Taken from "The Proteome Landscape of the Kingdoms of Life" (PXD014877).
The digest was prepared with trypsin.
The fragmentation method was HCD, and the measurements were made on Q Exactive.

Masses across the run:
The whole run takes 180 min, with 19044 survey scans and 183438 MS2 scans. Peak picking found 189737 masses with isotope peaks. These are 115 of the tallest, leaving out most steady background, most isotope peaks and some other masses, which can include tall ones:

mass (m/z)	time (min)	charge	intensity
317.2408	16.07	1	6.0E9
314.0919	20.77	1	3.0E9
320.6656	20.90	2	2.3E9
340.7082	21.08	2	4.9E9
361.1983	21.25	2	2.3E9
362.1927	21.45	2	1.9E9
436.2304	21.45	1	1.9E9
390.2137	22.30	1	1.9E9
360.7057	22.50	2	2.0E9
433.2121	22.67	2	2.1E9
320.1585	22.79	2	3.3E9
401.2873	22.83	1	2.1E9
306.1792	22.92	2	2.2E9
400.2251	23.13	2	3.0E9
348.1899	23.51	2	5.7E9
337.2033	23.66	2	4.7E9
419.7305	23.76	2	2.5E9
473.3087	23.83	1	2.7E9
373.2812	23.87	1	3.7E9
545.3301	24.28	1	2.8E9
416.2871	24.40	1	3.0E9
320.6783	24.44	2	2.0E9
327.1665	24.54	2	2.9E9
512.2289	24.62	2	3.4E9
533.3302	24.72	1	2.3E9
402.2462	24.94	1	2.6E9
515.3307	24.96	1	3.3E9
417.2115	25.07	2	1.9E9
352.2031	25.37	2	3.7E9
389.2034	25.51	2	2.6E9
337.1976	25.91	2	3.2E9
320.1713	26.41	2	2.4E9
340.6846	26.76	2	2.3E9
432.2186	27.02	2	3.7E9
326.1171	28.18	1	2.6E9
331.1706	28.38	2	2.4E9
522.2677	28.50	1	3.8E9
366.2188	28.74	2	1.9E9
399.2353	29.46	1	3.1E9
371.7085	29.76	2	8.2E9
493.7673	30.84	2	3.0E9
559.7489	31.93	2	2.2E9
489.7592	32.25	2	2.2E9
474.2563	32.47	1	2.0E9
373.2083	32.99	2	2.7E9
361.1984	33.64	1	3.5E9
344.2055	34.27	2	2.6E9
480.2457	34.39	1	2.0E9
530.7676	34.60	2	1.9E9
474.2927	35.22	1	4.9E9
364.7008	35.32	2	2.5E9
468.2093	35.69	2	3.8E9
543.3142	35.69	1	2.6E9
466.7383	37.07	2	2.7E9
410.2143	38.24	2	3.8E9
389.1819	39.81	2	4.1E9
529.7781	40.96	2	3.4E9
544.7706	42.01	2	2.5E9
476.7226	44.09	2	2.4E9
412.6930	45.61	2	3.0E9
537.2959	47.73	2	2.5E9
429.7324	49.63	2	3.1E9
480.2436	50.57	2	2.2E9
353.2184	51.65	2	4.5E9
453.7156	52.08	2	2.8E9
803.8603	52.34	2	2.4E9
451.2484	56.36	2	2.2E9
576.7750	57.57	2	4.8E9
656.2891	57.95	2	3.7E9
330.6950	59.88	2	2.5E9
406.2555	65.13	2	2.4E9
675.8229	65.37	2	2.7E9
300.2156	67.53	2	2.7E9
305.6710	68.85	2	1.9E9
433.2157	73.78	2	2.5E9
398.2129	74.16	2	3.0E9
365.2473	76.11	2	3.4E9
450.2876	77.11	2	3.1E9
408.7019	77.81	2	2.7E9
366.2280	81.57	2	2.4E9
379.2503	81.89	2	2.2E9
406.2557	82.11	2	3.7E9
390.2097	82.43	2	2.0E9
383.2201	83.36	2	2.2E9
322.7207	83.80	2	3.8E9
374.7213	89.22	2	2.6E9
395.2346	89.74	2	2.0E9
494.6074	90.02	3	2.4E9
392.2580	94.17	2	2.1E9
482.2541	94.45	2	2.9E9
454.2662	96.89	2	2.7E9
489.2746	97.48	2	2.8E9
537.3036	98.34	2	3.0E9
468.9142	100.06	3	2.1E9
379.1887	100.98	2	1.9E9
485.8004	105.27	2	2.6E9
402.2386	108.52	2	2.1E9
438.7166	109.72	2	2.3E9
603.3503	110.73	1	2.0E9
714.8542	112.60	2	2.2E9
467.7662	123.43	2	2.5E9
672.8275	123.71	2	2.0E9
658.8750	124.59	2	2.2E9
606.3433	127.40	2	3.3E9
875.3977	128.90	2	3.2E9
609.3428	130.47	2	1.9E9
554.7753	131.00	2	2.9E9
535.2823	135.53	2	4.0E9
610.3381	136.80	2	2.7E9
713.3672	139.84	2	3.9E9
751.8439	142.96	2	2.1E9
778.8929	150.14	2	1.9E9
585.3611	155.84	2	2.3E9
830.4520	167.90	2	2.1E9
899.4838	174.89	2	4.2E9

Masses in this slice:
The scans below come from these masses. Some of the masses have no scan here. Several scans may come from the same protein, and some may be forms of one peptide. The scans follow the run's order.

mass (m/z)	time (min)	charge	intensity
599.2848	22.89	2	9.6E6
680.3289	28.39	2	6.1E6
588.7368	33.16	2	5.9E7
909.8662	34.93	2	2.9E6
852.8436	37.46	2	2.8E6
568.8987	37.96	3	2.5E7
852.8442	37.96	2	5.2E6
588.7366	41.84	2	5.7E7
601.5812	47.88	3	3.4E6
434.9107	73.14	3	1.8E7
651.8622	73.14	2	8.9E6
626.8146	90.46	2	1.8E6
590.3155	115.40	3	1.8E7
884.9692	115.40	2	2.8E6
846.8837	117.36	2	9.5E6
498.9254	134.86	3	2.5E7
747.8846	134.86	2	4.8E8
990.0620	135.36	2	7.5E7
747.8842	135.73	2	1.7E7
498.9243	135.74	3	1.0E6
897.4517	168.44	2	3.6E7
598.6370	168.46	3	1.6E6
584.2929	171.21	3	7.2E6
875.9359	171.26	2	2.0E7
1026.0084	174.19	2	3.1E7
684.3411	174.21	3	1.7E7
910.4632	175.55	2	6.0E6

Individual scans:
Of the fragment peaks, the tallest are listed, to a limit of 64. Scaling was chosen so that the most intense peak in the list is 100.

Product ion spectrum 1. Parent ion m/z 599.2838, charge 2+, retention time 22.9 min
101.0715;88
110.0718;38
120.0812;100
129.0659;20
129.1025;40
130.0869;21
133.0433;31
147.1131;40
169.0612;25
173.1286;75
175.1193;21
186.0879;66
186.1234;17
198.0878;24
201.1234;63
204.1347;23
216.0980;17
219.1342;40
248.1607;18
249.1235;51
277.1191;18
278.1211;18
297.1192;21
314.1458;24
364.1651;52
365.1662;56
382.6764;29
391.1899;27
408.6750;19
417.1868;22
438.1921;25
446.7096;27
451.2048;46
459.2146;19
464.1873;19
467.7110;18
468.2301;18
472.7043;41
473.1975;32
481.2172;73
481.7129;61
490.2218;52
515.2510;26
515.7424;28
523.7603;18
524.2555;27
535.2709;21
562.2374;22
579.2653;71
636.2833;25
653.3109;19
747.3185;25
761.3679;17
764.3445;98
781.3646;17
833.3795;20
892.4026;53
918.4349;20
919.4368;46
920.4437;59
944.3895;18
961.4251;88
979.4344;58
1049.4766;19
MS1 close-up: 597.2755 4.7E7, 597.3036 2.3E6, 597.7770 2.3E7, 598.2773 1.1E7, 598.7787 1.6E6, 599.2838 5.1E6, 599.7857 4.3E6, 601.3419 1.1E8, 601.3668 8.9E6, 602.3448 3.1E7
Peptide call: GQQHQGQQSLS (very high)
Marked peaks:
* 764.3445 = b7
* 961.4251 = b9-H2O
* 101.0715 = immonium Q
* 481.2172 = b9-H2O++
* 579.2653 = b5
* 186.0879 = b2
* 201.1234 = y2-H2O
* 481.7129 = b9-NH3++
* 979.4344 = b9
* 892.4026 = b8
* 490.2218 = b9++
* 451.2048 = b4
* 219.1342 = y2
* 110.0718 = immonium H
* 382.6764 = b7++
* 446.7096 = b8++
* 747.3185 = b7-NH3
* 438.1921 = b8-NH3++
* 636.2833 = b6
* 169.0612 = b2-NH3
* 314.1458 = b3
* 198.0878 = int. QS-H2O
* 562.2374 = b5-NH3
* 297.1192 = b3-NH3
* 216.0980 = int. QS

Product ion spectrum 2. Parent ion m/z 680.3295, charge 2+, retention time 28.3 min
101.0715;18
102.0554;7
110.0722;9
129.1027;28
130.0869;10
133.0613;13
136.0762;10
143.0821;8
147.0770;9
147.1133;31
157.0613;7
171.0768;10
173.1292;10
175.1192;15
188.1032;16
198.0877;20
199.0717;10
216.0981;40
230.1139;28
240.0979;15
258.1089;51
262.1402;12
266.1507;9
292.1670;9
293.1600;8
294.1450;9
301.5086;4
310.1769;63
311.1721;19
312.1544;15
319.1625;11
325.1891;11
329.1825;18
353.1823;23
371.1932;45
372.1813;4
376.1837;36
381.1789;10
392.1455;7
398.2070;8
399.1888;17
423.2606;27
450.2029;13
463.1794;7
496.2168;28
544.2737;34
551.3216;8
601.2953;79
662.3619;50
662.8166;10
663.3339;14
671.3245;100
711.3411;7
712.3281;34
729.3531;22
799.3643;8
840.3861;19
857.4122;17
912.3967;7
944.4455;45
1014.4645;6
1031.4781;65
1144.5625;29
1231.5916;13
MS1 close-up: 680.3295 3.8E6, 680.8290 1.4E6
Peptide call: QSLSSQQGPAGGDK (very high)
Marked peaks:
* 671.3245 = p-H2O++
* 601.2953 = y7
* 1031.4781 = y11
* 944.4455 = y10
* 216.0981 = b2
* 376.1837 = y4
* 712.3281 = y8-NH3
* 544.2737 = y6
* 147.1133 = y1
* 1144.5625 = y12
* 129.1027 = y1-H2O
* 729.3531 = y8
* 198.0877 = b2-H2O
* 311.1721 = b3-H2O
* 840.3861 = y9-NH3
* 101.0715 = a1
* 329.1825 = b3
* 857.4122 = y9
* 399.1888 = b4-NH3
* 188.1032 = a2
* 312.1544 = b3-NH3
* 1231.5916 = y13
* 262.1402 = y2
* 319.1625 = y3
* 130.0869 = y1-NH3
* 199.0717 = b2-NH3
* 799.3643 = b8-NH3
* 398.2070 = b4-H2O
* 711.3411 = y8-H2O

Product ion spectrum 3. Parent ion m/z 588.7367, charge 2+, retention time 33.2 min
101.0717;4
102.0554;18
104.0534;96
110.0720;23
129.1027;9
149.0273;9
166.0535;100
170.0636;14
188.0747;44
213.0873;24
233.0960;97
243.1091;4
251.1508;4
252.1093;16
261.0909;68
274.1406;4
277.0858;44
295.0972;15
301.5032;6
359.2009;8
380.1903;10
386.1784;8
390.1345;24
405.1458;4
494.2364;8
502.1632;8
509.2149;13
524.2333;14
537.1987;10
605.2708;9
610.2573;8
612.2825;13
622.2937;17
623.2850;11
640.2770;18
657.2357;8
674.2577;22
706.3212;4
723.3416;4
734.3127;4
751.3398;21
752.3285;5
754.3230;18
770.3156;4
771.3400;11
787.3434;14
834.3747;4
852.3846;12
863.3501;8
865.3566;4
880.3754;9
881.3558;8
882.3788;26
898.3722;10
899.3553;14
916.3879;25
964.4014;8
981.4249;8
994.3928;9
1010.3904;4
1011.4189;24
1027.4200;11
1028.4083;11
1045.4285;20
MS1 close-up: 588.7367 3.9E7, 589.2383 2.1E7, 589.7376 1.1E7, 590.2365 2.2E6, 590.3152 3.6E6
Peptide call: MEELHNQEM[+15.9949] (very high)
Marked peaks:
* 166.0535 = y1
* 233.0960 = a2
* 104.0534 = immonium M
* 261.0909 = b2
* 277.0858 = y2-H2O
* 882.3788 = b7
* 916.3879 = y7
* 390.1345 = b3
* 1011.4189 = b8
* 110.0720 = immonium H
* 674.2577 = y5
* 1045.4285 = y8
* 754.3230 = b6
* 102.0554 = immonium E
* 640.2770 = b5
* 252.1093 = int. HN
* 295.0972 = y2
* 787.3434 = y6
* 899.3553 = y7-NH3
* 612.2825 = a5
* 509.2149 = int. HNQE
* 852.3846 = y7-CH4SO
* 1027.4200 = y8-H2O
* 1028.4083 = y8-NH3
* 898.3722 = y7-H2O
* 537.1987 = y4
* 994.3928 = b8-NH3
* 494.2364 = int. ELHN
* 657.2357 = y5-NH3
* 981.4249 = y8-CH4SO
* 610.2573 = y5-CH4SO
* 723.3416 = y6-CH4SO
* 251.1508 = int. LH
* 243.1091 = int. NQ
* 101.0717 = immonium Q
* 405.1458 = y3-H2O
* 770.3156 = y6-NH3
* 865.3566 = b7-NH3

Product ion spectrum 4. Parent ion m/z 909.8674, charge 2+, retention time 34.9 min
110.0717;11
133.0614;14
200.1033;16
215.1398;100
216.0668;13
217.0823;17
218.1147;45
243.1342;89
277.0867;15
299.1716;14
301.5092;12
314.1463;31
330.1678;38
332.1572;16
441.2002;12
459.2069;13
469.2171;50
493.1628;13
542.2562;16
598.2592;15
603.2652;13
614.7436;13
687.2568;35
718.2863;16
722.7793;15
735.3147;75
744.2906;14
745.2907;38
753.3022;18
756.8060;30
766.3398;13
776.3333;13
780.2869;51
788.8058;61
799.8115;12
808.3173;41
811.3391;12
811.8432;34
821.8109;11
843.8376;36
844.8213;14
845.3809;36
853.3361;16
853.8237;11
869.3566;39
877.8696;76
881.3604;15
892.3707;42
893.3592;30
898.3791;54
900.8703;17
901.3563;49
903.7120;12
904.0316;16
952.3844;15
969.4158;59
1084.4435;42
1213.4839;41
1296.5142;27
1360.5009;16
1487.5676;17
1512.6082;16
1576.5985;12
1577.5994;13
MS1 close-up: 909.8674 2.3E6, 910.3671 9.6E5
Peptide call: LESEM[+15.9949]EDAYHEHQAN (very high)
Marked peaks:
* 215.1398 = a2
* 243.1342 = b2
* 877.8696 = p-CH4SO++
* 735.3147 = y6
* 788.8058 = y13++
* 969.4158 = y8
* 898.3791 = y7
* 780.2869 = y13-NH3++
* 469.2171 = y4
* 901.3563 = p-NH3++
* 1084.4435 = y9
* 808.3173 = b13++
* 1213.4839 = y10
* 330.1678 = b3
* 745.2907 = y12++
* 843.8376 = b14++
* 314.1463 = y3-H2O
* 756.8060 = y13-CH4SO++
* 1487.5676 = b12
* 217.0823 = int. ES
* 900.8703 = p-H2O++
* 718.2863 = y6-NH3
* 332.1572 = y3
* 1512.6082 = y13-CH4SO
* 1360.5009 = y11
* 200.1033 = int. QA
* 853.3361 = y14++
* 952.3844 = y8-NH3
* 598.2592 = y5
* 277.0867 = int. EM[+15.9949]
* 881.3604 = y7-NH3
* 744.2906 = b12++
* 133.0614 = y1
* 844.8213 = y14-NH3++
* 459.2069 = b4
* 493.1628 = int. ESEM[+15.9949]
* 1577.5994 = y13 iso1
* 441.2002 = b4-H2O
* 799.8115 = b13-NH3++
* 1576.5985 = y13
* 110.0717 = immonium H

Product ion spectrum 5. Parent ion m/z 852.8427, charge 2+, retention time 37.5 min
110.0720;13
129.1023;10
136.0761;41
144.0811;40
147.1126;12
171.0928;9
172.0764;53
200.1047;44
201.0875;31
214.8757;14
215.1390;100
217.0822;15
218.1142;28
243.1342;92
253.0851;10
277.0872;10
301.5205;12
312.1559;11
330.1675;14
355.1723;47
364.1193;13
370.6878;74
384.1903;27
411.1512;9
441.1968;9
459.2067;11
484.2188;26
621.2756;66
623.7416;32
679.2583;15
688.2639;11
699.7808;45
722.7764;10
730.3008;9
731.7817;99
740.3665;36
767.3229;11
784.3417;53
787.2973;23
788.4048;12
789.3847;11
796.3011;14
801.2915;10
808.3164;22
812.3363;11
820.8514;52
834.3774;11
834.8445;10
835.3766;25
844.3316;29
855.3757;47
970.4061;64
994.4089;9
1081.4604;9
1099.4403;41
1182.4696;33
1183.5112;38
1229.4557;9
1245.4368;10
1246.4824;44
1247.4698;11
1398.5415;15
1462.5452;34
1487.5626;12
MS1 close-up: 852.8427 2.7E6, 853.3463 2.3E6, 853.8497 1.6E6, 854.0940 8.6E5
Relative to scan 4, this peptide measures about 114.05 Da lighter. Recurring here: that scan's b2, b3, b4, b12 and b13++. Moved by the same mass: scan 4's y3 to 218.1142 (y2 here), y4 to 355.1723 (y3 here), y5 to 484.2188 (y4 here), y6 to 621.2756 (y5 here), y7 to 784.3417 (y6 here).
Peptide call: LESEM[+15.9949]EDAYHEHQA (very high)
Marked peaks:
* 215.1390 = a2
* 731.7817 = y12++
* 243.1342 = b2
* 621.2756 = y5
* 970.4061 = y8
* 784.3417 = y6
* 820.8514 = p-CH4SO++
* 855.3757 = y7
* 355.1723 = y3
* 699.7808 = y12-CH4SO++
* 200.1047 = y2-H2O
* 1246.4824 = y10
* 1099.4403 = y9
* 136.0761 = immonium Y
* 1462.5452 = y12
* 623.7416 = y10++
* 201.0875 = y2-NH3
* 844.3316 = p-NH3++
* 218.1142 = y2
* 484.2188 = y4
* 787.2973 = y13-H2O++
* 808.3164 = b13++
* 217.0822 = int. ES
* 679.2583 = y11-H2O++
* 796.3011 = y13++
* 330.1675 = b3
* 364.1193 = int. SEM[+15.9949]
* 110.0720 = immonium H
* 1487.5626 = b12
* 459.2067 = b4
* 688.2639 = y11++
* 767.3229 = y6-NH3
* 312.1559 = b3-H2O
* 722.7764 = y12-H2O++
* 277.0872 = int. EM[+15.9949]
* 441.1968 = b4-H2O
* 1229.4557 = y10-NH3

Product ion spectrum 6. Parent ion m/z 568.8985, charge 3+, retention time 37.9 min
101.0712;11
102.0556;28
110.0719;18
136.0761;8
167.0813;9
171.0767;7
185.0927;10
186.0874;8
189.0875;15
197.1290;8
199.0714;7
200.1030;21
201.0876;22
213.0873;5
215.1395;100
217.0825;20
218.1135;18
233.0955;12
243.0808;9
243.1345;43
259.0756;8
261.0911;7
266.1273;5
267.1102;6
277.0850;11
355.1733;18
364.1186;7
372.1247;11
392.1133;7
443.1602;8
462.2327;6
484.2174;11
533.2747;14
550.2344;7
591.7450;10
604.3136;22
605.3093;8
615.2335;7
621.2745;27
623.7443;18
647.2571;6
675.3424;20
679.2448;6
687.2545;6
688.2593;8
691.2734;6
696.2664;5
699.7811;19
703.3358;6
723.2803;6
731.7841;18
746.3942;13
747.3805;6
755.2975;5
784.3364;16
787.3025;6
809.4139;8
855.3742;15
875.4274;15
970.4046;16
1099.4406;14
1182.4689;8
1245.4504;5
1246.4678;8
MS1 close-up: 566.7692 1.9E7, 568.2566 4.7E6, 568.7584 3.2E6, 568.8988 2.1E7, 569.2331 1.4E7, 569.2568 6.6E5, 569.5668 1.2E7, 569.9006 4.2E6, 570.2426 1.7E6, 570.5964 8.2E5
Same neutral mass as scan 5, at another charge and at about the same time. Recurring here: scan 5's y6, y7, y8, y9, y10, y10++, y11++ and y12++.
Peptide call: LESEM[+15.9949]EDAYHEHQA (very high)
Marked peaks:
* 215.1395 = a2
* 243.1345 = b2
* 102.0556 = immonium E
* 621.2745 = y5
* 201.0876 = y2-NH3
* 200.1030 = y2-H2O
* 217.0825 = int. ES
* 699.7811 = y12-CH4SO++
* 218.1135 = y2
* 731.7841 = y12++
* 110.0719 = immonium H
* 623.7443 = y10++
* 355.1733 = y3
* 784.3364 = y6
* 970.4046 = y8
* 855.3742 = y7
* 189.0875 = int. ES-CO
* 1099.4406 = y9
* 277.0850 = int. EM[+15.9949]
* 101.0712 = immonium Q
* 484.2174 = y4
* 591.7450 = y10-CH4SO++
* 1246.4678 = y10
* 136.0761 = immonium Y
* 259.0756 = int. EM[+15.9949]-H2O
* 688.2593 = y11++
* 392.1133 = int. M[+15.9949]ED
* 364.1186 = int. SEM[+15.9949]
* 199.0714 = int. ES-H2O
* 615.2335 = y10-NH3++
* 550.2344 = y9++
* 267.1102 = int. HE
* 787.3025 = y13-H2O++
* 266.1273 = int. HQ

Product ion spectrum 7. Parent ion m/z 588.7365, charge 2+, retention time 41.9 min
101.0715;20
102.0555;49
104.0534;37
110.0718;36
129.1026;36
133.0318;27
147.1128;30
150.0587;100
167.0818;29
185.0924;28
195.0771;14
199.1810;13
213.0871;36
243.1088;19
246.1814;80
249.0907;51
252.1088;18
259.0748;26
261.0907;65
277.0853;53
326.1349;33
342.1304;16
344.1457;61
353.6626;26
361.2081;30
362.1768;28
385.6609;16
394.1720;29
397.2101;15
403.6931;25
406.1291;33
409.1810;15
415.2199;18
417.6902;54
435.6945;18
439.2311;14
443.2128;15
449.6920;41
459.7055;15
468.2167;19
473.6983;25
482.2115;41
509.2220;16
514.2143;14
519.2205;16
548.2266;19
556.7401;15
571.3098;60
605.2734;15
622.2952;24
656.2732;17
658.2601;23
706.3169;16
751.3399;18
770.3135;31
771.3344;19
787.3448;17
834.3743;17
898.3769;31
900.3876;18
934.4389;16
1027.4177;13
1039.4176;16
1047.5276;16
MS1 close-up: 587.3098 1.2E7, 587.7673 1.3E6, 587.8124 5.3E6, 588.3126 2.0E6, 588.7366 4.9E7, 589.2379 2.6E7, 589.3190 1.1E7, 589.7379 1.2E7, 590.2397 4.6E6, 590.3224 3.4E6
Peptide call: M[+15.9949]EELHNQEM (very high)
Marked peaks:
* 150.0587 = y1
* 261.0907 = y2-H2O
* 277.0853 = b2
* 249.0907 = a2
* 102.0555 = immonium E
* 449.6920 = b7++
* 104.0534 = immonium M
* 110.0718 = immonium H
* 213.0871 = b2-CH4SO
* 406.1291 = b3
* 770.3135 = b6
* 898.3769 = b7
* 259.0748 = b2-H2O
* 658.2601 = y5
* 101.0715 = immonium Q
* 900.3876 = y7
* 656.2732 = b5
* 834.3743 = b7-CH4SO
* 519.2205 = b4
* 706.3169 = b6-CH4SO
* 385.6609 = b6++
* 342.1304 = b3-CH4SO
* 556.7401 = p-CH4SO++
* 514.2143 = b8++
* 1027.4177 = b8

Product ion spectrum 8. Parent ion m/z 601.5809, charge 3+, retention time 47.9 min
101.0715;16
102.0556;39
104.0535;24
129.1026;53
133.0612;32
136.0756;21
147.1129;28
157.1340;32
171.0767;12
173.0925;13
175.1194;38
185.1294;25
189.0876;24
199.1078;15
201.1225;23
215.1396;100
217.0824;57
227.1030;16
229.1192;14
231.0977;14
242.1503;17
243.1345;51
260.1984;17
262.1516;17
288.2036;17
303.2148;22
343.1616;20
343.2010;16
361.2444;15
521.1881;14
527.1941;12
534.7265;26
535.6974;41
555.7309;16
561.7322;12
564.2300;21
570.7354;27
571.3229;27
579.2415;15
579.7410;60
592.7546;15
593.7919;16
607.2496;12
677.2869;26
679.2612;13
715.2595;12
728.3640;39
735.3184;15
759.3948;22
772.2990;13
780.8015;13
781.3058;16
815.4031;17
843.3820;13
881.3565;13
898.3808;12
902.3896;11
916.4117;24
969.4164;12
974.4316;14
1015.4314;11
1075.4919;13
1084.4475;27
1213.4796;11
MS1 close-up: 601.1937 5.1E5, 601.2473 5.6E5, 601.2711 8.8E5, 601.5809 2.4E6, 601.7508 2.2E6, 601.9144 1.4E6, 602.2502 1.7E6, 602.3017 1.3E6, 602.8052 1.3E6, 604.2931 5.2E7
Against scan 4, the neutral mass is about 16.00 Da lighter. The peaks in common include scan 4's b2, y1, y6, y7, y8, y9 and y10. Moved by the same mass, divided by the ion's charge: scan 4's y13++ to 780.8015.
Peptide call: LESEMEDAYHEHQAN (very high)
Marked peaks:
* 215.1396 = a2
* 243.1345 = b2
* 102.0556 = immonium E
* 133.0612 = y1
* 1084.4475 = y9
* 104.0535 = immonium M
* 136.0756 = immonium Y
* 101.0715 = immonium Q
* 781.3058 = y13++ iso1
* 735.3184 = y6
* 881.3565 = y7-NH3
* 780.8015 = y13++
* 772.2990 = y13-NH3++
* 607.2496 = y10++
* 898.3808 = y7
* 969.4164 = y8
* 1213.4796 = y10

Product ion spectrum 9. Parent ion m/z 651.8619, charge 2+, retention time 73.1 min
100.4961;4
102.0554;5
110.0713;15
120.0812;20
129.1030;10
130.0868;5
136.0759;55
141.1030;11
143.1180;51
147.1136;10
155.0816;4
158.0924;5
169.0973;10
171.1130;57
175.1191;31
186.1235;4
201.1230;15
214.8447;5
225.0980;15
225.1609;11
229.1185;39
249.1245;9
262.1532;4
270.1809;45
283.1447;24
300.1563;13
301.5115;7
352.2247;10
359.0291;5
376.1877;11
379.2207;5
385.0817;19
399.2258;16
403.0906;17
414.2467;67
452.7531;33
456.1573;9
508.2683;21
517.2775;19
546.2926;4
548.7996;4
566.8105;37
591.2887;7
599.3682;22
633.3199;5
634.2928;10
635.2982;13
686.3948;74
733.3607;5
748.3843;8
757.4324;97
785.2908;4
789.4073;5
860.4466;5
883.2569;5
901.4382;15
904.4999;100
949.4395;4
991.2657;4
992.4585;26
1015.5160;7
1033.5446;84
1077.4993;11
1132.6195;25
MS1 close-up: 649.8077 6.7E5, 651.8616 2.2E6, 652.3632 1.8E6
Peptide call: GIVEFASK[+57.0215]PAAR (high)
Marked peaks:
* 904.4999 = y8
* 757.4324 = y7
* 1033.5446 = y9
* 686.3948 = y6
* 414.2467 = y4
* 171.1130 = b2
* 143.1180 = a2
* 270.1809 = b3
* 229.1185 = int. VE
* 566.8105 = y10++
* 452.7531 = y8++
* 175.1191 = y1
* 1132.6195 = y10
* 599.3682 = y5
* 508.2683 = y9-H2O++
* 120.0812 = immonium F
* 517.2775 = y9++
* 399.2258 = b4
* 201.1230 = int. VE-CO
* 141.1030 = int. PA-CO
* 376.1877 = int. VEF
* 169.0973 = int. PA
* 102.0554 = immonium E
* 158.0924 = y1-NH3
* 379.2207 = y7++
* 546.2926 = b5

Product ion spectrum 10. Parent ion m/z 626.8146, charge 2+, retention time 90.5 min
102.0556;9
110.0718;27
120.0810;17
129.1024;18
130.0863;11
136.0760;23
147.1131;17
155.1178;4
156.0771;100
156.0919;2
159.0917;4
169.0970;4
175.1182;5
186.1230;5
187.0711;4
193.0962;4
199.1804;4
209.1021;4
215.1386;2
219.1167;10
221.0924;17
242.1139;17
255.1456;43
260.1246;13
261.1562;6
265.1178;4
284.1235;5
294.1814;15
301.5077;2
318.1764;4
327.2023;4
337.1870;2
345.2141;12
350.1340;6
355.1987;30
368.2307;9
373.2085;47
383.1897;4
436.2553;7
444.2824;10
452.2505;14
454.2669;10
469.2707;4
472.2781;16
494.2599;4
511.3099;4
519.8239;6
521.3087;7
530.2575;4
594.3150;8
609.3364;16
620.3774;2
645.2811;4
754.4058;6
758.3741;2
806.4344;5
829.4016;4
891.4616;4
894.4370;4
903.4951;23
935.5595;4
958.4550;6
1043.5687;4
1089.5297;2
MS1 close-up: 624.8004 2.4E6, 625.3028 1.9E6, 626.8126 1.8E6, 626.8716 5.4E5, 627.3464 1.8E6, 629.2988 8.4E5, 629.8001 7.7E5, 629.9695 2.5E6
Peptide call: YGEPGEVFINK (very high)
Marked peaks:
* 903.4951 = y8
* 136.0760 = immonium Y
* 129.1024 = y1-H2O
* 147.1131 = y1
* 221.0924 = b2
* 120.0810 = immonium F
* 452.2505 = y8++
* 130.0863 = y1-NH3
* 102.0556 = immonium E
* 521.3087 = y4
* 350.1340 = b3
* 261.1562 = y2
* 284.1235 = int. GEP
* 806.4344 = y7
* 530.2575 = int. PGEVF
* 193.0962 = a2
* 383.1897 = int. PGEV
* 620.3774 = y5

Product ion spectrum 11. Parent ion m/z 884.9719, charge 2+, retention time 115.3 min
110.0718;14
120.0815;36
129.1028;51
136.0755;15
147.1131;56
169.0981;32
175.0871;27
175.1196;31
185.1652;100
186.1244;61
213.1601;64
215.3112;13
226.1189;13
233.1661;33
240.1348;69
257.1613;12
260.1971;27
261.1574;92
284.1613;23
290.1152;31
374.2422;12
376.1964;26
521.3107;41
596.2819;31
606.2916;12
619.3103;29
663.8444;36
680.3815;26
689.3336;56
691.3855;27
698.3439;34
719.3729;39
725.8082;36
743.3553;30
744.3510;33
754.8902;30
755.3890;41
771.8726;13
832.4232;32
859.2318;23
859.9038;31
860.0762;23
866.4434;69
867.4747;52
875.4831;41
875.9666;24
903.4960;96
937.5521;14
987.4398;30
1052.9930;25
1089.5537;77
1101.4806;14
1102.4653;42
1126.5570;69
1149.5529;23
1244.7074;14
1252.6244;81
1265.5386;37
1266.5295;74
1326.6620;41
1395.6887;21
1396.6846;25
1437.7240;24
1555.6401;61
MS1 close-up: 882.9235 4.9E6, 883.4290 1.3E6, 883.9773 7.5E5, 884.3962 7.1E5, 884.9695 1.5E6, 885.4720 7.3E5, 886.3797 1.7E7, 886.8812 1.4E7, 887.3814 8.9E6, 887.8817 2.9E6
Against scan 10, this peptide measures about 516.31 Da heavier. Shared peaks include scan 10's y1, y4 and y8. Moved by the same mass: that scan's b3 to 866.4434 (b7 here).
Peptide call: LFAK[+57.0215]YGEPGEVFINK (high)
Marked peaks:
* 903.4960 = y8
* 261.1574 = b2
* 1252.6244 = y11
* 1089.5537 = y10
* 866.4434 = b7
* 689.3336 = b12-H2O++
* 147.1131 = y1
* 129.1028 = y1-H2O
* 521.3107 = y4
* 755.3890 = b13++ iso1
* 719.3729 = y12++
* 120.0815 = immonium F
* 698.3439 = b12++
* 233.1661 = a2
* 754.8902 = b13++
* 680.3815 = b5
* 1396.6846 = b12 iso1
* 875.9666 = p-H2O++
* 1437.7240 = y12
* 1149.5529 = b10
* 1395.6887 = b12
* 136.0755 = immonium Y
* 374.2422 = y3

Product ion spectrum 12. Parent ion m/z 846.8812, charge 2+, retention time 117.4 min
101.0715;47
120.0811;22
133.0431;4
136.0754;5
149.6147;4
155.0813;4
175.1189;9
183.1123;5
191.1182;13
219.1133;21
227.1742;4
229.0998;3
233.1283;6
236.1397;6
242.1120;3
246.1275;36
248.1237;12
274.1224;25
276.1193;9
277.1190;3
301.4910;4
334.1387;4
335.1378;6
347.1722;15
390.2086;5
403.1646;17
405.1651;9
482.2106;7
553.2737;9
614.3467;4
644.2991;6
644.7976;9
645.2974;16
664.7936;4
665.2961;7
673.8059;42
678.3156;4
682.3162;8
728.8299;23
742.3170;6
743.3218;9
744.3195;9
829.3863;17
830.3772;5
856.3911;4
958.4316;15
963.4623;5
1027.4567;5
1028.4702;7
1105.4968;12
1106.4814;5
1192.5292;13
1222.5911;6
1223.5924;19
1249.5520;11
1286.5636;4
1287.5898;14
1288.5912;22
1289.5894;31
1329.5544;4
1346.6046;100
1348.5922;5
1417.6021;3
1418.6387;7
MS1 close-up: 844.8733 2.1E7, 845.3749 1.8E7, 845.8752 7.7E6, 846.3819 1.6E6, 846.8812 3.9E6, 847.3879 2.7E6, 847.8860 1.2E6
Peptide call: FAQPGSFEFEYSQR (high)
Marked peaks:
* 1346.6046 = y11
* 101.0715 = immonium Q
* 673.8059 = y11++
* 728.8299 = y12-H2O++
* 120.0811 = immonium F
* 219.1133 = b2
* 829.3863 = y6
* 958.4316 = y7
* 347.1722 = b3
* 1192.5292 = y9
* 191.1182 = a2
* 1105.4968 = y8
* 1249.5520 = y10
* 175.1189 = y1
* 553.2737 = y4
* 682.3162 = y5
* 665.2961 = y5-NH3
* 390.2086 = y3
* 136.0754 = immonium Y
* 664.7936 = y11-H2O++
* 155.0813 = int. PG
* 242.1120 = int. PGS
* 277.1190 = int. FE

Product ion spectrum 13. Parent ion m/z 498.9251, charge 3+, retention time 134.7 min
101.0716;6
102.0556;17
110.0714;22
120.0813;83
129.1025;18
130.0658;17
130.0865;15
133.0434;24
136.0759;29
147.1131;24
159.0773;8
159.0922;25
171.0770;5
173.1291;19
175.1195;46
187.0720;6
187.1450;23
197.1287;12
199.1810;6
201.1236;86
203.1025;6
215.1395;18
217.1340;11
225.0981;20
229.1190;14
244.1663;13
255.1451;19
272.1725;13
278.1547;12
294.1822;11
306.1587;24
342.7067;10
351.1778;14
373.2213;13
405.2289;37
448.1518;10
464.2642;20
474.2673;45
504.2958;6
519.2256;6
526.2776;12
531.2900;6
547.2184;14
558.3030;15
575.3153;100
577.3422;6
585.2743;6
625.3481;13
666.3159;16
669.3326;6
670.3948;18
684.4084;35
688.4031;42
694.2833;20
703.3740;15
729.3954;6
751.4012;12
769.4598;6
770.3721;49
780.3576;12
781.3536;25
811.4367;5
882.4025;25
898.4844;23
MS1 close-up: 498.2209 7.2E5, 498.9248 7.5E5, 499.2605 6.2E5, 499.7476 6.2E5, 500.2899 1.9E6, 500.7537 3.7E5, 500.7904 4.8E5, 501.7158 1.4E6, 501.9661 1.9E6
Peptide call: C[+57.0215]TEGVFLLTTTPR (very high)
Marked peaks:
* 575.3153 = y5
* 120.0813 = immonium F
* 175.1195 = y1
* 474.2673 = y4
* 688.4031 = y6
* 133.0434 = a1
* 694.2833 = b6
* 255.1451 = y2-NH3
* 670.3948 = y6-H2O
* 102.0556 = immonium E
* 547.2184 = b5
* 373.2213 = y3
* 272.1725 = y2
* 448.1518 = b4
* 519.2256 = a5

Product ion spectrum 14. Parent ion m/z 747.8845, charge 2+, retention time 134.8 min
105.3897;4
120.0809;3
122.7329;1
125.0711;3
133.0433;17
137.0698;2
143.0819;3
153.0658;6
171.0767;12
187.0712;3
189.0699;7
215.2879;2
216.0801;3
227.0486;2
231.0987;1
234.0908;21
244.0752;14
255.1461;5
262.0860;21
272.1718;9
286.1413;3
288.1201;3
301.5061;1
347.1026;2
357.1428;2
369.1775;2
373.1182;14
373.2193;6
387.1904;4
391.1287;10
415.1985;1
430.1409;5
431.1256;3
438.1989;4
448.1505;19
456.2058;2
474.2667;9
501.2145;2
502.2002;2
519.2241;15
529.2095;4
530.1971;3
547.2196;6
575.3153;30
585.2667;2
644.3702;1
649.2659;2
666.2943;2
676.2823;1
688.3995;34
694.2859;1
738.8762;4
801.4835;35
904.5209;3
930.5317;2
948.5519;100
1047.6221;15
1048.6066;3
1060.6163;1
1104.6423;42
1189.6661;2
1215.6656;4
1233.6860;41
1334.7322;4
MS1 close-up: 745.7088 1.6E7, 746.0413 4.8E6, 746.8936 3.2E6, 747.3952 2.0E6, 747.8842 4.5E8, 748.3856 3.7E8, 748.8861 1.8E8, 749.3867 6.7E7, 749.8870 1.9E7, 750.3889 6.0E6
The same neutral mass as scan 13, in a different charge state and at about the same time. Recurring here: scan 13's b4, b5, b6, y2, y3, y4, y5 and y6.
Peptide call: C[+57.0215]TEGVFLLTTTPR (very high)
Marked peaks:
* 948.5519 = y8
* 1104.6423 = y10
* 1233.6860 = y11
* 801.4835 = y7
* 688.3995 = y6
* 575.3153 = y5
* 262.0860 = b2
* 234.0908 = a2
* 448.1505 = b4
* 133.0433 = a1
* 519.2241 = a5
* 1047.6221 = y9
* 373.1182 = b3-H2O
* 244.0752 = b2-H2O
* 391.1287 = b3
* 272.1718 = y2
* 474.2667 = y4
* 547.2196 = b5
* 373.2193 = y3
* 430.1409 = b4-H2O
* 255.1461 = y2-NH3
* 1215.6656 = y11-H2O
* 738.8762 = p-H2O++
* 1334.7322 = y12
* 529.2095 = b5-H2O
* 387.1904 = int. TEGV
* 187.0712 = int. EG
* 288.1201 = int. TEG
* 120.0809 = immonium F
* 286.1413 = int. EGV
* 666.2943 = a6
* 231.0987 = int. TE
* 694.2859 = b6
* 676.2823 = b6-H2O

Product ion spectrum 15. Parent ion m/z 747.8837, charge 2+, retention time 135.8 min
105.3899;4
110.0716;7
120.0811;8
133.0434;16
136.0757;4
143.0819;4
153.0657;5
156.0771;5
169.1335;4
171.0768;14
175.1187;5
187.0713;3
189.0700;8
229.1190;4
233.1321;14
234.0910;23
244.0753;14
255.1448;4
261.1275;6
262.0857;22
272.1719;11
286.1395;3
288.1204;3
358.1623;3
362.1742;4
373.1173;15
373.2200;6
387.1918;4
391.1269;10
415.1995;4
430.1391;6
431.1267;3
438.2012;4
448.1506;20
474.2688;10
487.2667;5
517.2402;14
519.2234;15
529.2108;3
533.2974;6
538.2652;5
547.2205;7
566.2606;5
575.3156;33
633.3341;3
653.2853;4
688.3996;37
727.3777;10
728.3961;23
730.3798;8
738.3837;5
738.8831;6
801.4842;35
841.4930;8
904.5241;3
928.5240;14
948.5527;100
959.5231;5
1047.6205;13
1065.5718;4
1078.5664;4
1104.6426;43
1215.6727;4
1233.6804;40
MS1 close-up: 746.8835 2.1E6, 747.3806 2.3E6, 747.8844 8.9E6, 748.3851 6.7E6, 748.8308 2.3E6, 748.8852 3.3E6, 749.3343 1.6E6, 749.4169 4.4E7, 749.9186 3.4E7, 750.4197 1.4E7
The same neutral mass as scan 13, at another charge. The peaks in common include that scan's b4, b5, y1, y2, y3, y4, y5 and y6.
Peptide call: C[+57.0215]TEGVFLLTTTPR (very high)
Marked peaks:
* 948.5527 = y8
* 1104.6426 = y10
* 1233.6804 = y11
* 688.3996 = y6
* 801.4842 = y7
* 575.3156 = y5
* 234.0910 = a2
* 262.0857 = b2
* 448.1506 = b4
* 133.0434 = a1
* 373.1173 = b3-H2O
* 519.2234 = a5
* 244.0753 = b2-H2O
* 1047.6205 = y9
* 272.1719 = y2
* 474.2688 = y4
* 391.1269 = b3
* 120.0811 = immonium F
* 547.2205 = b5
* 738.8831 = p-H2O++
* 430.1391 = b4-H2O
* 373.2200 = y3
* 175.1187 = y1
* 1215.6727 = y11-H2O
* 255.1448 = y2-NH3
* 529.2108 = b5-H2O
* 286.1395 = int. EGV
* 187.0713 = int. EG
* 288.1204 = int. TEG

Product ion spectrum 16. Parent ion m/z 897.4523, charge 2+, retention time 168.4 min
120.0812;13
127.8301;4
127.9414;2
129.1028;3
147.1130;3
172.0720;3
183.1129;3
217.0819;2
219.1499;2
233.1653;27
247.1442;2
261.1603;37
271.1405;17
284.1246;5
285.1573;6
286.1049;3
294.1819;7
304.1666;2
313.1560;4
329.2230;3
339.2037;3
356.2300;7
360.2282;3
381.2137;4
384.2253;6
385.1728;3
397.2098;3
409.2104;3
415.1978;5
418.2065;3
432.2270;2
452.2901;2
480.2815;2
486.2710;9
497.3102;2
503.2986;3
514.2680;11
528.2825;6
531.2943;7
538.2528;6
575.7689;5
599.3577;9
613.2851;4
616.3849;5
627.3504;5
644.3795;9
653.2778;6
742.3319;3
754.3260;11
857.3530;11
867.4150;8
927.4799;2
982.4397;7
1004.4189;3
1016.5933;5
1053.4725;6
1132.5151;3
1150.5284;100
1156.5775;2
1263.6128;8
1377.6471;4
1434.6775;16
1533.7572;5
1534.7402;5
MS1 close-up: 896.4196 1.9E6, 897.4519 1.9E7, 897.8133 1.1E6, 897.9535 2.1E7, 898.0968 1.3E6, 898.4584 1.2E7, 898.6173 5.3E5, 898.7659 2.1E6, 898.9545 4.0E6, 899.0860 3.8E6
Peptide call: LFVGNLPADITDEDFK (very high)
Marked peaks:
* 1150.5284 = y10
* 261.1603 = b2
* 233.1653 = a2
* 271.1405 = int. VGN
* 1434.6775 = y13
* 120.0812 = immonium F
* 754.3260 = y6
* 514.2680 = b5-NH3
* 644.3795 = b6
* 1263.6128 = y11
* 867.4150 = y7
* 531.2943 = b5
* 294.1819 = y2
* 982.4397 = y8
* 538.2528 = y4
* 285.1573 = int. GNL
* 1053.4725 = y9
* 653.2778 = y5
* 384.2253 = int. VGNL
* 575.7689 = y10++
* 1533.7572 = y14
* 627.3504 = b6-NH3
* 616.3849 = a6
* 284.1246 = int. PAD
* 1377.6471 = y12
* 613.2851 = int. PADITD
* 360.2282 = b3
* 397.2098 = int. LPAD
* 1132.5151 = y10-H2O
* 172.0720 = int. GN
* 503.2986 = a5
* 409.2104 = y3
* 147.1130 = y1
* 418.2065 = int. FVGN
* 129.1028 = y1-H2O
* 219.1499 = int. FV-CO
* 217.0819 = int. TD
* 247.1442 = int. FV
* 304.1666 = int. FVG

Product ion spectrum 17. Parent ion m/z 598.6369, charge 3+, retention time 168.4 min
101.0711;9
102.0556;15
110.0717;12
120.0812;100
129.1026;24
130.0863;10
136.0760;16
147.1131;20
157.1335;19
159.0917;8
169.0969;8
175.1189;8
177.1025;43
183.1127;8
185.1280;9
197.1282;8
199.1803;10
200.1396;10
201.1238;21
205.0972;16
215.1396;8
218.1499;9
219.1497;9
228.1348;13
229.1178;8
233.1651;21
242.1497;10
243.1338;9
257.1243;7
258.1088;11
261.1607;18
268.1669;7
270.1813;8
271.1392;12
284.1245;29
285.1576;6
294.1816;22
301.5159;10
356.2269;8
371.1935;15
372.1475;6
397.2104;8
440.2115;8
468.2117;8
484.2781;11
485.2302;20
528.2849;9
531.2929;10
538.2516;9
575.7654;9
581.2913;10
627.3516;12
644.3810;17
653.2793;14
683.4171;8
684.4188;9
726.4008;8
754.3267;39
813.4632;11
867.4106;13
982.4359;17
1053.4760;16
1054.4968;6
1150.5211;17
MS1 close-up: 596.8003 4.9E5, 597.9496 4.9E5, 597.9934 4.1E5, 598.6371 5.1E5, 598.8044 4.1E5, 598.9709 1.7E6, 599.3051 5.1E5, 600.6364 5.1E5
The same neutral mass as scan 16, in a different charge state and at about the same time. Recurring here: that scan's y4, y5, y6, y7, y8, y9, y10 and y10++.
Peptide call: LFVGNLPADITDEDFK (very high)
Marked peaks:
* 120.0812 = immonium F
* 754.3267 = y6
* 284.1245 = int. PAD
* 129.1026 = y1-H2O
* 294.1816 = y2
* 233.1651 = a2
* 147.1131 = y1
* 261.1607 = b2
* 644.3810 = b6
* 982.4359 = y8
* 1150.5211 = y10
* 1053.4760 = y9
* 102.0556 = immonium E
* 653.2793 = y5
* 867.4106 = y7
* 271.1392 = int. VGN
* 627.3516 = b6-NH3
* 531.2929 = b5
* 130.0863 = y1-NH3
* 575.7654 = y10++
* 538.2516 = y4
* 397.2104 = int. LPAD
* 285.1576 = int. GNL

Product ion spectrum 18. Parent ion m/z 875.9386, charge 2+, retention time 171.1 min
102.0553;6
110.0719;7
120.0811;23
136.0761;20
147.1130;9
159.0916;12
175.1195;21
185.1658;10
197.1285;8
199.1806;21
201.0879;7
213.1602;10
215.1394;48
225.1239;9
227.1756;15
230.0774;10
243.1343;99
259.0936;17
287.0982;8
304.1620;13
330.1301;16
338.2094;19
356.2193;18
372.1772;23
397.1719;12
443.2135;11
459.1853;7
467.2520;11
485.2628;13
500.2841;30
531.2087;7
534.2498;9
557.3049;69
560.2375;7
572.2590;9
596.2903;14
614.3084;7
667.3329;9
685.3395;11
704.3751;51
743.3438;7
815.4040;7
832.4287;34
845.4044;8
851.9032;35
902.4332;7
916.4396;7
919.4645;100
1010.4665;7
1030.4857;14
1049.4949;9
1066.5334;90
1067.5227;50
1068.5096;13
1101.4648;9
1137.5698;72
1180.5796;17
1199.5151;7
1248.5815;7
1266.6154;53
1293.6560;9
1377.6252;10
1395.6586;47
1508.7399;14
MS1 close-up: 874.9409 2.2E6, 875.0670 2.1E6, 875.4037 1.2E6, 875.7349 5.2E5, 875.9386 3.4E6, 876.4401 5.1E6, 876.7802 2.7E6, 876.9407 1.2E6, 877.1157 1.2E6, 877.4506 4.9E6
Peptide call: ELLEEAFSQFGPVER (very high)
Marked peaks:
* 919.4645 = y8
* 243.1343 = b2
* 1066.5334 = y9
* 1137.5698 = y10
* 557.3049 = y5
* 1266.6154 = y11
* 704.3751 = y6
* 215.1394 = a2
* 1395.6586 = y12
* 832.4287 = y7
* 500.2841 = y4
* 372.1772 = int. LEE
* 120.0811 = immonium F
* 199.1806 = int. LL-CO
* 175.1195 = y1
* 338.2094 = b3-H2O
* 356.2193 = b3
* 259.0936 = int. EE
* 330.1301 = int. EEA
* 227.1756 = int. LL
* 1508.7399 = y13
* 596.2903 = b5-H2O
* 304.1620 = y2
* 485.2628 = b4
* 685.3395 = b6
* 467.2520 = b4-H2O
* 443.2135 = int. LEEA
* 667.3329 = b6-H2O
* 225.1239 = b2-H2O
* 197.1285 = int. PV
* 614.3084 = b5
* 201.0879 = int. EA
* 902.4332 = y8-NH3
* 815.4040 = y7-NH3
* 102.0553 = a1

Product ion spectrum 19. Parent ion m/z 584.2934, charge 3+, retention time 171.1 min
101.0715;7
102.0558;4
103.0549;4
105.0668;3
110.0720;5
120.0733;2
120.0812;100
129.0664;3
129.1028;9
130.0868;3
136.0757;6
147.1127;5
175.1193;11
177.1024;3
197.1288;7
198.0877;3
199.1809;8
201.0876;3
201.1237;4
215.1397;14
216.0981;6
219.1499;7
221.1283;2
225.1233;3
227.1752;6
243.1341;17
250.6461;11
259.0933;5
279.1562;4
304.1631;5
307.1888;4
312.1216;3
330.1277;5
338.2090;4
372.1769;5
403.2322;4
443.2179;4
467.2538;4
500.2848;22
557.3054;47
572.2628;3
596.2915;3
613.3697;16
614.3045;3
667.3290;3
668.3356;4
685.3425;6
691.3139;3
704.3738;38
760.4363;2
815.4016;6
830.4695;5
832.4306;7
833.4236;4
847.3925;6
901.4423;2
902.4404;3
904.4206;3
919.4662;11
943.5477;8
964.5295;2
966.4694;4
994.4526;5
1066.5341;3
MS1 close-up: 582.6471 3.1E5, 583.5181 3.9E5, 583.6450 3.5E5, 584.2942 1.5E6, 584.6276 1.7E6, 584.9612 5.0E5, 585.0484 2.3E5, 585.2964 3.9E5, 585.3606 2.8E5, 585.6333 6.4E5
Same neutral mass as scan 18, at another charge and at about the same time. Recurring here: scan 18's y1, y2, y4, y5, y6, y7, y8 and y9.
Peptide call: ELLEEAFSQFGPVER (very high)
Marked peaks:
* 120.0812 = immonium F
* 557.3054 = y5
* 704.3738 = y6
* 500.2848 = y4
* 243.1341 = b2
* 215.1397 = a2
* 919.4662 = y8
* 175.1193 = y1
* 250.6461 = y4++
* 199.1809 = int. LL-CO
* 197.1288 = int. PV
* 832.4306 = y7
* 101.0715 = immonium Q
* 685.3425 = b6
* 815.4016 = y7-NH3
* 216.0981 = int. SQ
* 227.1752 = int. LL
* 330.1277 = int. EEA
* 372.1769 = int. LEE
* 304.1631 = y2
* 259.0933 = int. EE
* 467.2538 = b4-H2O
* 338.2090 = b3-H2O
* 102.0558 = a1
* 279.1562 = y5++
* 443.2179 = int. LEEA
* 403.2322 = y3
* 596.2915 = b5-H2O
* 902.4404 = y8-NH3
* 1066.5341 = y9
* 614.3045 = b5
* 667.3290 = b6-H2O
* 225.1233 = b2-H2O
* 312.1216 = int. EEA-H2O
* 198.0877 = int. SQ-H2O
* 201.0876 = int. EA

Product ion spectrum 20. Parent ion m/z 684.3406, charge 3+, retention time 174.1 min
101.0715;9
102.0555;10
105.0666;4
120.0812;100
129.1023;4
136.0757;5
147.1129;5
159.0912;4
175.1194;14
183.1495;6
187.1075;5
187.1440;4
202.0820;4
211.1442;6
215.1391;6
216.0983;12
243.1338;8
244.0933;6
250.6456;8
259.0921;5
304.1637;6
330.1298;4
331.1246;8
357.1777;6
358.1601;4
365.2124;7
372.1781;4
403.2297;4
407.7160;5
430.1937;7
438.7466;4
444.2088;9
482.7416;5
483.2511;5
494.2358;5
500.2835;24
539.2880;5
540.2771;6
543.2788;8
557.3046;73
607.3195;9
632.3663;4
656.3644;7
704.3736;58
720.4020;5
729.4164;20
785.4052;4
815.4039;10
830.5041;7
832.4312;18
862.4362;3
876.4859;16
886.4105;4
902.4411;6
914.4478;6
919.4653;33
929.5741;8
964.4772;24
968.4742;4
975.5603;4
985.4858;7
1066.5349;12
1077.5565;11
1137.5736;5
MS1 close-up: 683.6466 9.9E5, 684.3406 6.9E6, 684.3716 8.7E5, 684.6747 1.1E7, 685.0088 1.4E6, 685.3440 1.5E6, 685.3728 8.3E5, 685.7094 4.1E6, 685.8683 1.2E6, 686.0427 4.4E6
Against scan 18, the neutral mass is about 300.14 Da heavier. Recurring here: that scan's y2, y4, y5, y6, y7, y8, y9 and y10. Moved by the same mass: scan 18's b2 to 543.2788 (b5 here), b3 to 656.3644 (b6 here), b4 to 785.4052 (b7 here), b5 to 914.4478 (b8 here), b6 to 985.4858 (b9 here).
Peptide call: VSNELLEEAFSQFGPVER (very high)
Marked peaks:
* 120.0812 = immonium F
* 557.3046 = y5
* 704.3736 = y6
* 919.4653 = y8
* 500.2835 = y4
* 832.4312 = y7
* 175.1194 = y1
* 216.0983 = int. SQ
* 1066.5349 = y9
* 815.4039 = y7-NH3
* 102.0555 = immonium E
* 101.0715 = immonium Q
* 444.2088 = int. SNEL
* 250.6456 = y4++
* 543.2788 = b5
* 331.1246 = int. SNE
* 243.1338 = int. EL
* 430.1937 = b4
* 985.4858 = b9
* 656.3644 = b6
* 244.0933 = int. NE
* 304.1637 = y2
* 914.4478 = b8
* 540.2771 = y5-NH3
* 902.4411 = y8-NH3
* 357.1777 = int. NEL
* 215.1391 = int. EL-CO
* 259.0921 = int. EE
* 407.7160 = y7-H2O++
* 1137.5736 = y10
* 187.1075 = b2
* 330.1298 = int. EEA
* 202.0820 = int. SN
* 372.1781 = int. LEE
* 403.2297 = y3
* 785.4052 = b7

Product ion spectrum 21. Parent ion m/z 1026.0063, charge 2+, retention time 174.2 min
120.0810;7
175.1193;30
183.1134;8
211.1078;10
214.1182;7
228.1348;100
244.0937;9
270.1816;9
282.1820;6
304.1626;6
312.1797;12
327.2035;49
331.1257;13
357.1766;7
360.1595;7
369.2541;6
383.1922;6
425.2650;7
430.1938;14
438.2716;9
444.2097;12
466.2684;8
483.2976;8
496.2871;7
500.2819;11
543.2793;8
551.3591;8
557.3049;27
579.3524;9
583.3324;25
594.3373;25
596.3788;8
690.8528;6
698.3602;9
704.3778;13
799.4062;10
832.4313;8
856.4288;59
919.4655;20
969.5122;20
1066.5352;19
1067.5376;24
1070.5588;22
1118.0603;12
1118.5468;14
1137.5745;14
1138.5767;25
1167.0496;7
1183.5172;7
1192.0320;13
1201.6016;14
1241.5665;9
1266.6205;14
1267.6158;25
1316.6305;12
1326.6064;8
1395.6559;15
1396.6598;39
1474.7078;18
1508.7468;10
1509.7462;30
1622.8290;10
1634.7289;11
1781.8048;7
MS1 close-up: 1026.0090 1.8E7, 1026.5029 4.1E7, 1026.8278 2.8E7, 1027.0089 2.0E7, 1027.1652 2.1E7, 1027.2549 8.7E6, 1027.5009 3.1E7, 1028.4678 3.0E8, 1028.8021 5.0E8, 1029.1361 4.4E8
Same neutral mass as scan 20, at another charge and at about the same time. Recurring here: scan 20's y2, y4, y5, y6, y7, y8, y9 and y10.
Peptide call: VSNELLEEAFSQFGPVER (very high)
Marked peaks:
* 175.1193 = y1
* 557.3049 = y5
* 1067.5376 = y9 iso1
* 919.4655 = y8
* 1066.5352 = y9
* 1395.6559 = y12
* 1137.5745 = y10
* 1266.6205 = y11
* 430.1938 = b4
* 704.3778 = y6
* 331.1257 = int. SNE
* 444.2097 = int. SNEL
* 500.2819 = y4
* 1508.7468 = y13
* 543.2793 = b5
* 832.4313 = y7
* 357.1766 = int. NEL
* 120.0810 = immonium F
* 383.1922 = int. GPVE
* 304.1626 = y2

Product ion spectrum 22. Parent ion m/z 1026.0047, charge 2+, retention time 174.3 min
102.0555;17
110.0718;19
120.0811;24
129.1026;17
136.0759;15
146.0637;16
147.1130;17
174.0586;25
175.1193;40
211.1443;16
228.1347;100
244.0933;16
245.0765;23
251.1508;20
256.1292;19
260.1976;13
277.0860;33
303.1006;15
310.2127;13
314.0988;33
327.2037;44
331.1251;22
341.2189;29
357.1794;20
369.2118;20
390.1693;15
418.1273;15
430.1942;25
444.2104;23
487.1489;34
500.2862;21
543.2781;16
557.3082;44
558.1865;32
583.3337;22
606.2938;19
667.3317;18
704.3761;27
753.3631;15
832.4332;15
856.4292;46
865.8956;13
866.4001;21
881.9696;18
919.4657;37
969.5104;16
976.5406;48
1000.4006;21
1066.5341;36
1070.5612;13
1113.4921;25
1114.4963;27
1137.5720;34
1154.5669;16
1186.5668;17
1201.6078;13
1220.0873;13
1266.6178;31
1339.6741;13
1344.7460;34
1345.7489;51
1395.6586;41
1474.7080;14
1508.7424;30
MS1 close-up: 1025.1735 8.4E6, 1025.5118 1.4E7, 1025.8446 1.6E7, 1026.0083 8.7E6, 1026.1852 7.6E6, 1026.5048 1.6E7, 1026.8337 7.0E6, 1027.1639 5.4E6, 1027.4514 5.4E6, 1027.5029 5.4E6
The same precursor as scan 21 and at about the same time. The peaks in common include scan 21's y6, y7, y8, y9, y10, y11, y12 and y13.
Peptide call: VSNELLEEAFSQFGPVER (very high)
Marked peaks:
* 557.3082 = y5
* 1395.6586 = y12
* 175.1193 = y1
* 919.4657 = y8
* 1066.5341 = y9
* 1137.5720 = y10
* 1266.6178 = y11
* 1508.7424 = y13
* 704.3761 = y6
* 430.1942 = b4
* 120.0811 = immonium F
* 444.2104 = int. SNEL
* 331.1251 = int. SNE
* 500.2862 = y4
* 357.1794 = int. NEL
* 102.0555 = immonium E
* 543.2781 = b5
* 832.4332 = y7

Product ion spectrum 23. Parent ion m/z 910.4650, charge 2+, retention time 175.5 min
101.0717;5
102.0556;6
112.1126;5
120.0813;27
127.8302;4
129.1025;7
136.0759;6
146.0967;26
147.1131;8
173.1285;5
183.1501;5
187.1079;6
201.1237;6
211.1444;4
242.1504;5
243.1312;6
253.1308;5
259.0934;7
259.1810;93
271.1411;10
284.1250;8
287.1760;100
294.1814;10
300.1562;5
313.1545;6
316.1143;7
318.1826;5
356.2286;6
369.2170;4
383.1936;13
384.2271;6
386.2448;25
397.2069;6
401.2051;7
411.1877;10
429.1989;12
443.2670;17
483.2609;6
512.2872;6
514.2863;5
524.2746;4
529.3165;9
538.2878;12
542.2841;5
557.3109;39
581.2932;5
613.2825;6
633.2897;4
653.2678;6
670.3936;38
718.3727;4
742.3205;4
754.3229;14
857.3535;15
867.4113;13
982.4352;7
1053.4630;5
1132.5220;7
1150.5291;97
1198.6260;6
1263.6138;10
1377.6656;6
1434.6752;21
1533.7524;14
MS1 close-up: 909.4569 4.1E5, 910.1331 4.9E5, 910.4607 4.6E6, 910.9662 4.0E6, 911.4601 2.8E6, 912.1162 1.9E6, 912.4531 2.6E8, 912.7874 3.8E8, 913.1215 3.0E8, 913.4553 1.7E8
Against scan 16, the neutral mass is about 26.03 Da heavier. Shared peaks include scan 16's y6, y7, y8, y10, y11, y12, y13 and y14. Shifted by that mass: scan 16's b3 to 386.2448, b5 to 557.3109, b6 to 670.3936.
Peptide call: [+26.0157]-LFVGNLPADITDEDFK (high)
Marked peaks:
* 287.1760 = b2
* 1150.5291 = y10
* 259.1810 = a2
* 557.3109 = b5
* 670.3936 = b6
* 120.0813 = immonium F
* 386.2448 = b3
* 1434.6752 = y13
* 443.2670 = b4
* 754.3229 = y6
* 1533.7524 = y14
* 867.4113 = y7
* 271.1411 = int. VGN
* 1263.6138 = y11
* 294.1814 = y2
* 529.3165 = a5
* 284.1250 = int. PAD
* 147.1131 = y1
* 401.2051 = int. ADIT
* 982.4352 = y8
* 129.1025 = y1-H2O
* 1132.5220 = y10-H2O
* 102.0556 = immonium E
* 613.2825 = int. PADITD
* 397.2069 = int. LPAD
* 384.2271 = int. VGNL
* 1377.6656 = y12
* 300.1562 = int. ADI
* 112.1126 = a1
* 183.1501 = int. LP-CO
* 211.1444 = int. LP

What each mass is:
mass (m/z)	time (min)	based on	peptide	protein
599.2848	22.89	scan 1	GQQHQGQQSLS	SFPQ
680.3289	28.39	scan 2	QSLSSQQGPAGGDK	SFPQ
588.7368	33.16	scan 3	MEELHNQEM[+15.9949]	SFPQ
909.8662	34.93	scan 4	LESEM[+15.9949]EDAYHEHQAN	SFPQ
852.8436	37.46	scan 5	LESEM[+15.9949]EDAYHEHQA	SFPQ
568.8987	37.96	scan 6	LESEM[+15.9949]EDAYHEHQA	SFPQ
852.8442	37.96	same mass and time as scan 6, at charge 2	LESEM[+15.9949]EDAYHEHQA	SFPQ
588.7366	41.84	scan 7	M[+15.9949]EELHNQEM	SFPQ
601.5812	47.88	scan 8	LESEMEDAYHEHQAN	SFPQ
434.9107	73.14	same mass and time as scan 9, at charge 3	GIVEFASK[+57.0215]PAAR	SFPQ
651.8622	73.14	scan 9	GIVEFASK[+57.0215]PAAR	SFPQ
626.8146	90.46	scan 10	YGEPGEVFINK	SFPQ
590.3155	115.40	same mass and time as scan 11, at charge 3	LFAK[+57.0215]YGEPGEVFINK	SFPQ
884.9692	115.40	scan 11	LFAK[+57.0215]YGEPGEVFINK	SFPQ
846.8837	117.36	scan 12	FAQPGSFEFEYSQR	SFPQ
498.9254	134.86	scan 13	C[+57.0215]TEGVFLLTTTPR	SFPQ
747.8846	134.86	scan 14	C[+57.0215]TEGVFLLTTTPR	SFPQ
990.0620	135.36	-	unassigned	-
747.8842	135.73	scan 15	C[+57.0215]TEGVFLLTTTPR	SFPQ
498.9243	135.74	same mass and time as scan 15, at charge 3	C[+57.0215]TEGVFLLTTTPR	SFPQ
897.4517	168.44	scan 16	LFVGNLPADITDEDFK	SFPQ
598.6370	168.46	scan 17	LFVGNLPADITDEDFK	SFPQ
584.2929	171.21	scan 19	ELLEEAFSQFGPVER	SFPQ
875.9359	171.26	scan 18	ELLEEAFSQFGPVER	SFPQ
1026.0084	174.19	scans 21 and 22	VSNELLEEAFSQFGPVER	SFPQ
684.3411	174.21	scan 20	VSNELLEEAFSQFGPVER	SFPQ
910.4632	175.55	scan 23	[+26.0157]-LFVGNLPADITDEDFK	SFPQ

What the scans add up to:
- Scans 1, 2, 3, 4, 5, 6, 7, 8, 9, 10, 11, 12, 13, 14, 15, 16, 17, 18, 19, 20, 21, 22 and 23: 13 peptides of Splicing factor proline and glutamine rich (SFPQ, A0A1D5P8I3). These scans cover residues 192-212, 239-254, 256-270, 322-339, 354-365, 371-383, 420-433, 459-473 and 489-497 of its 647 residues.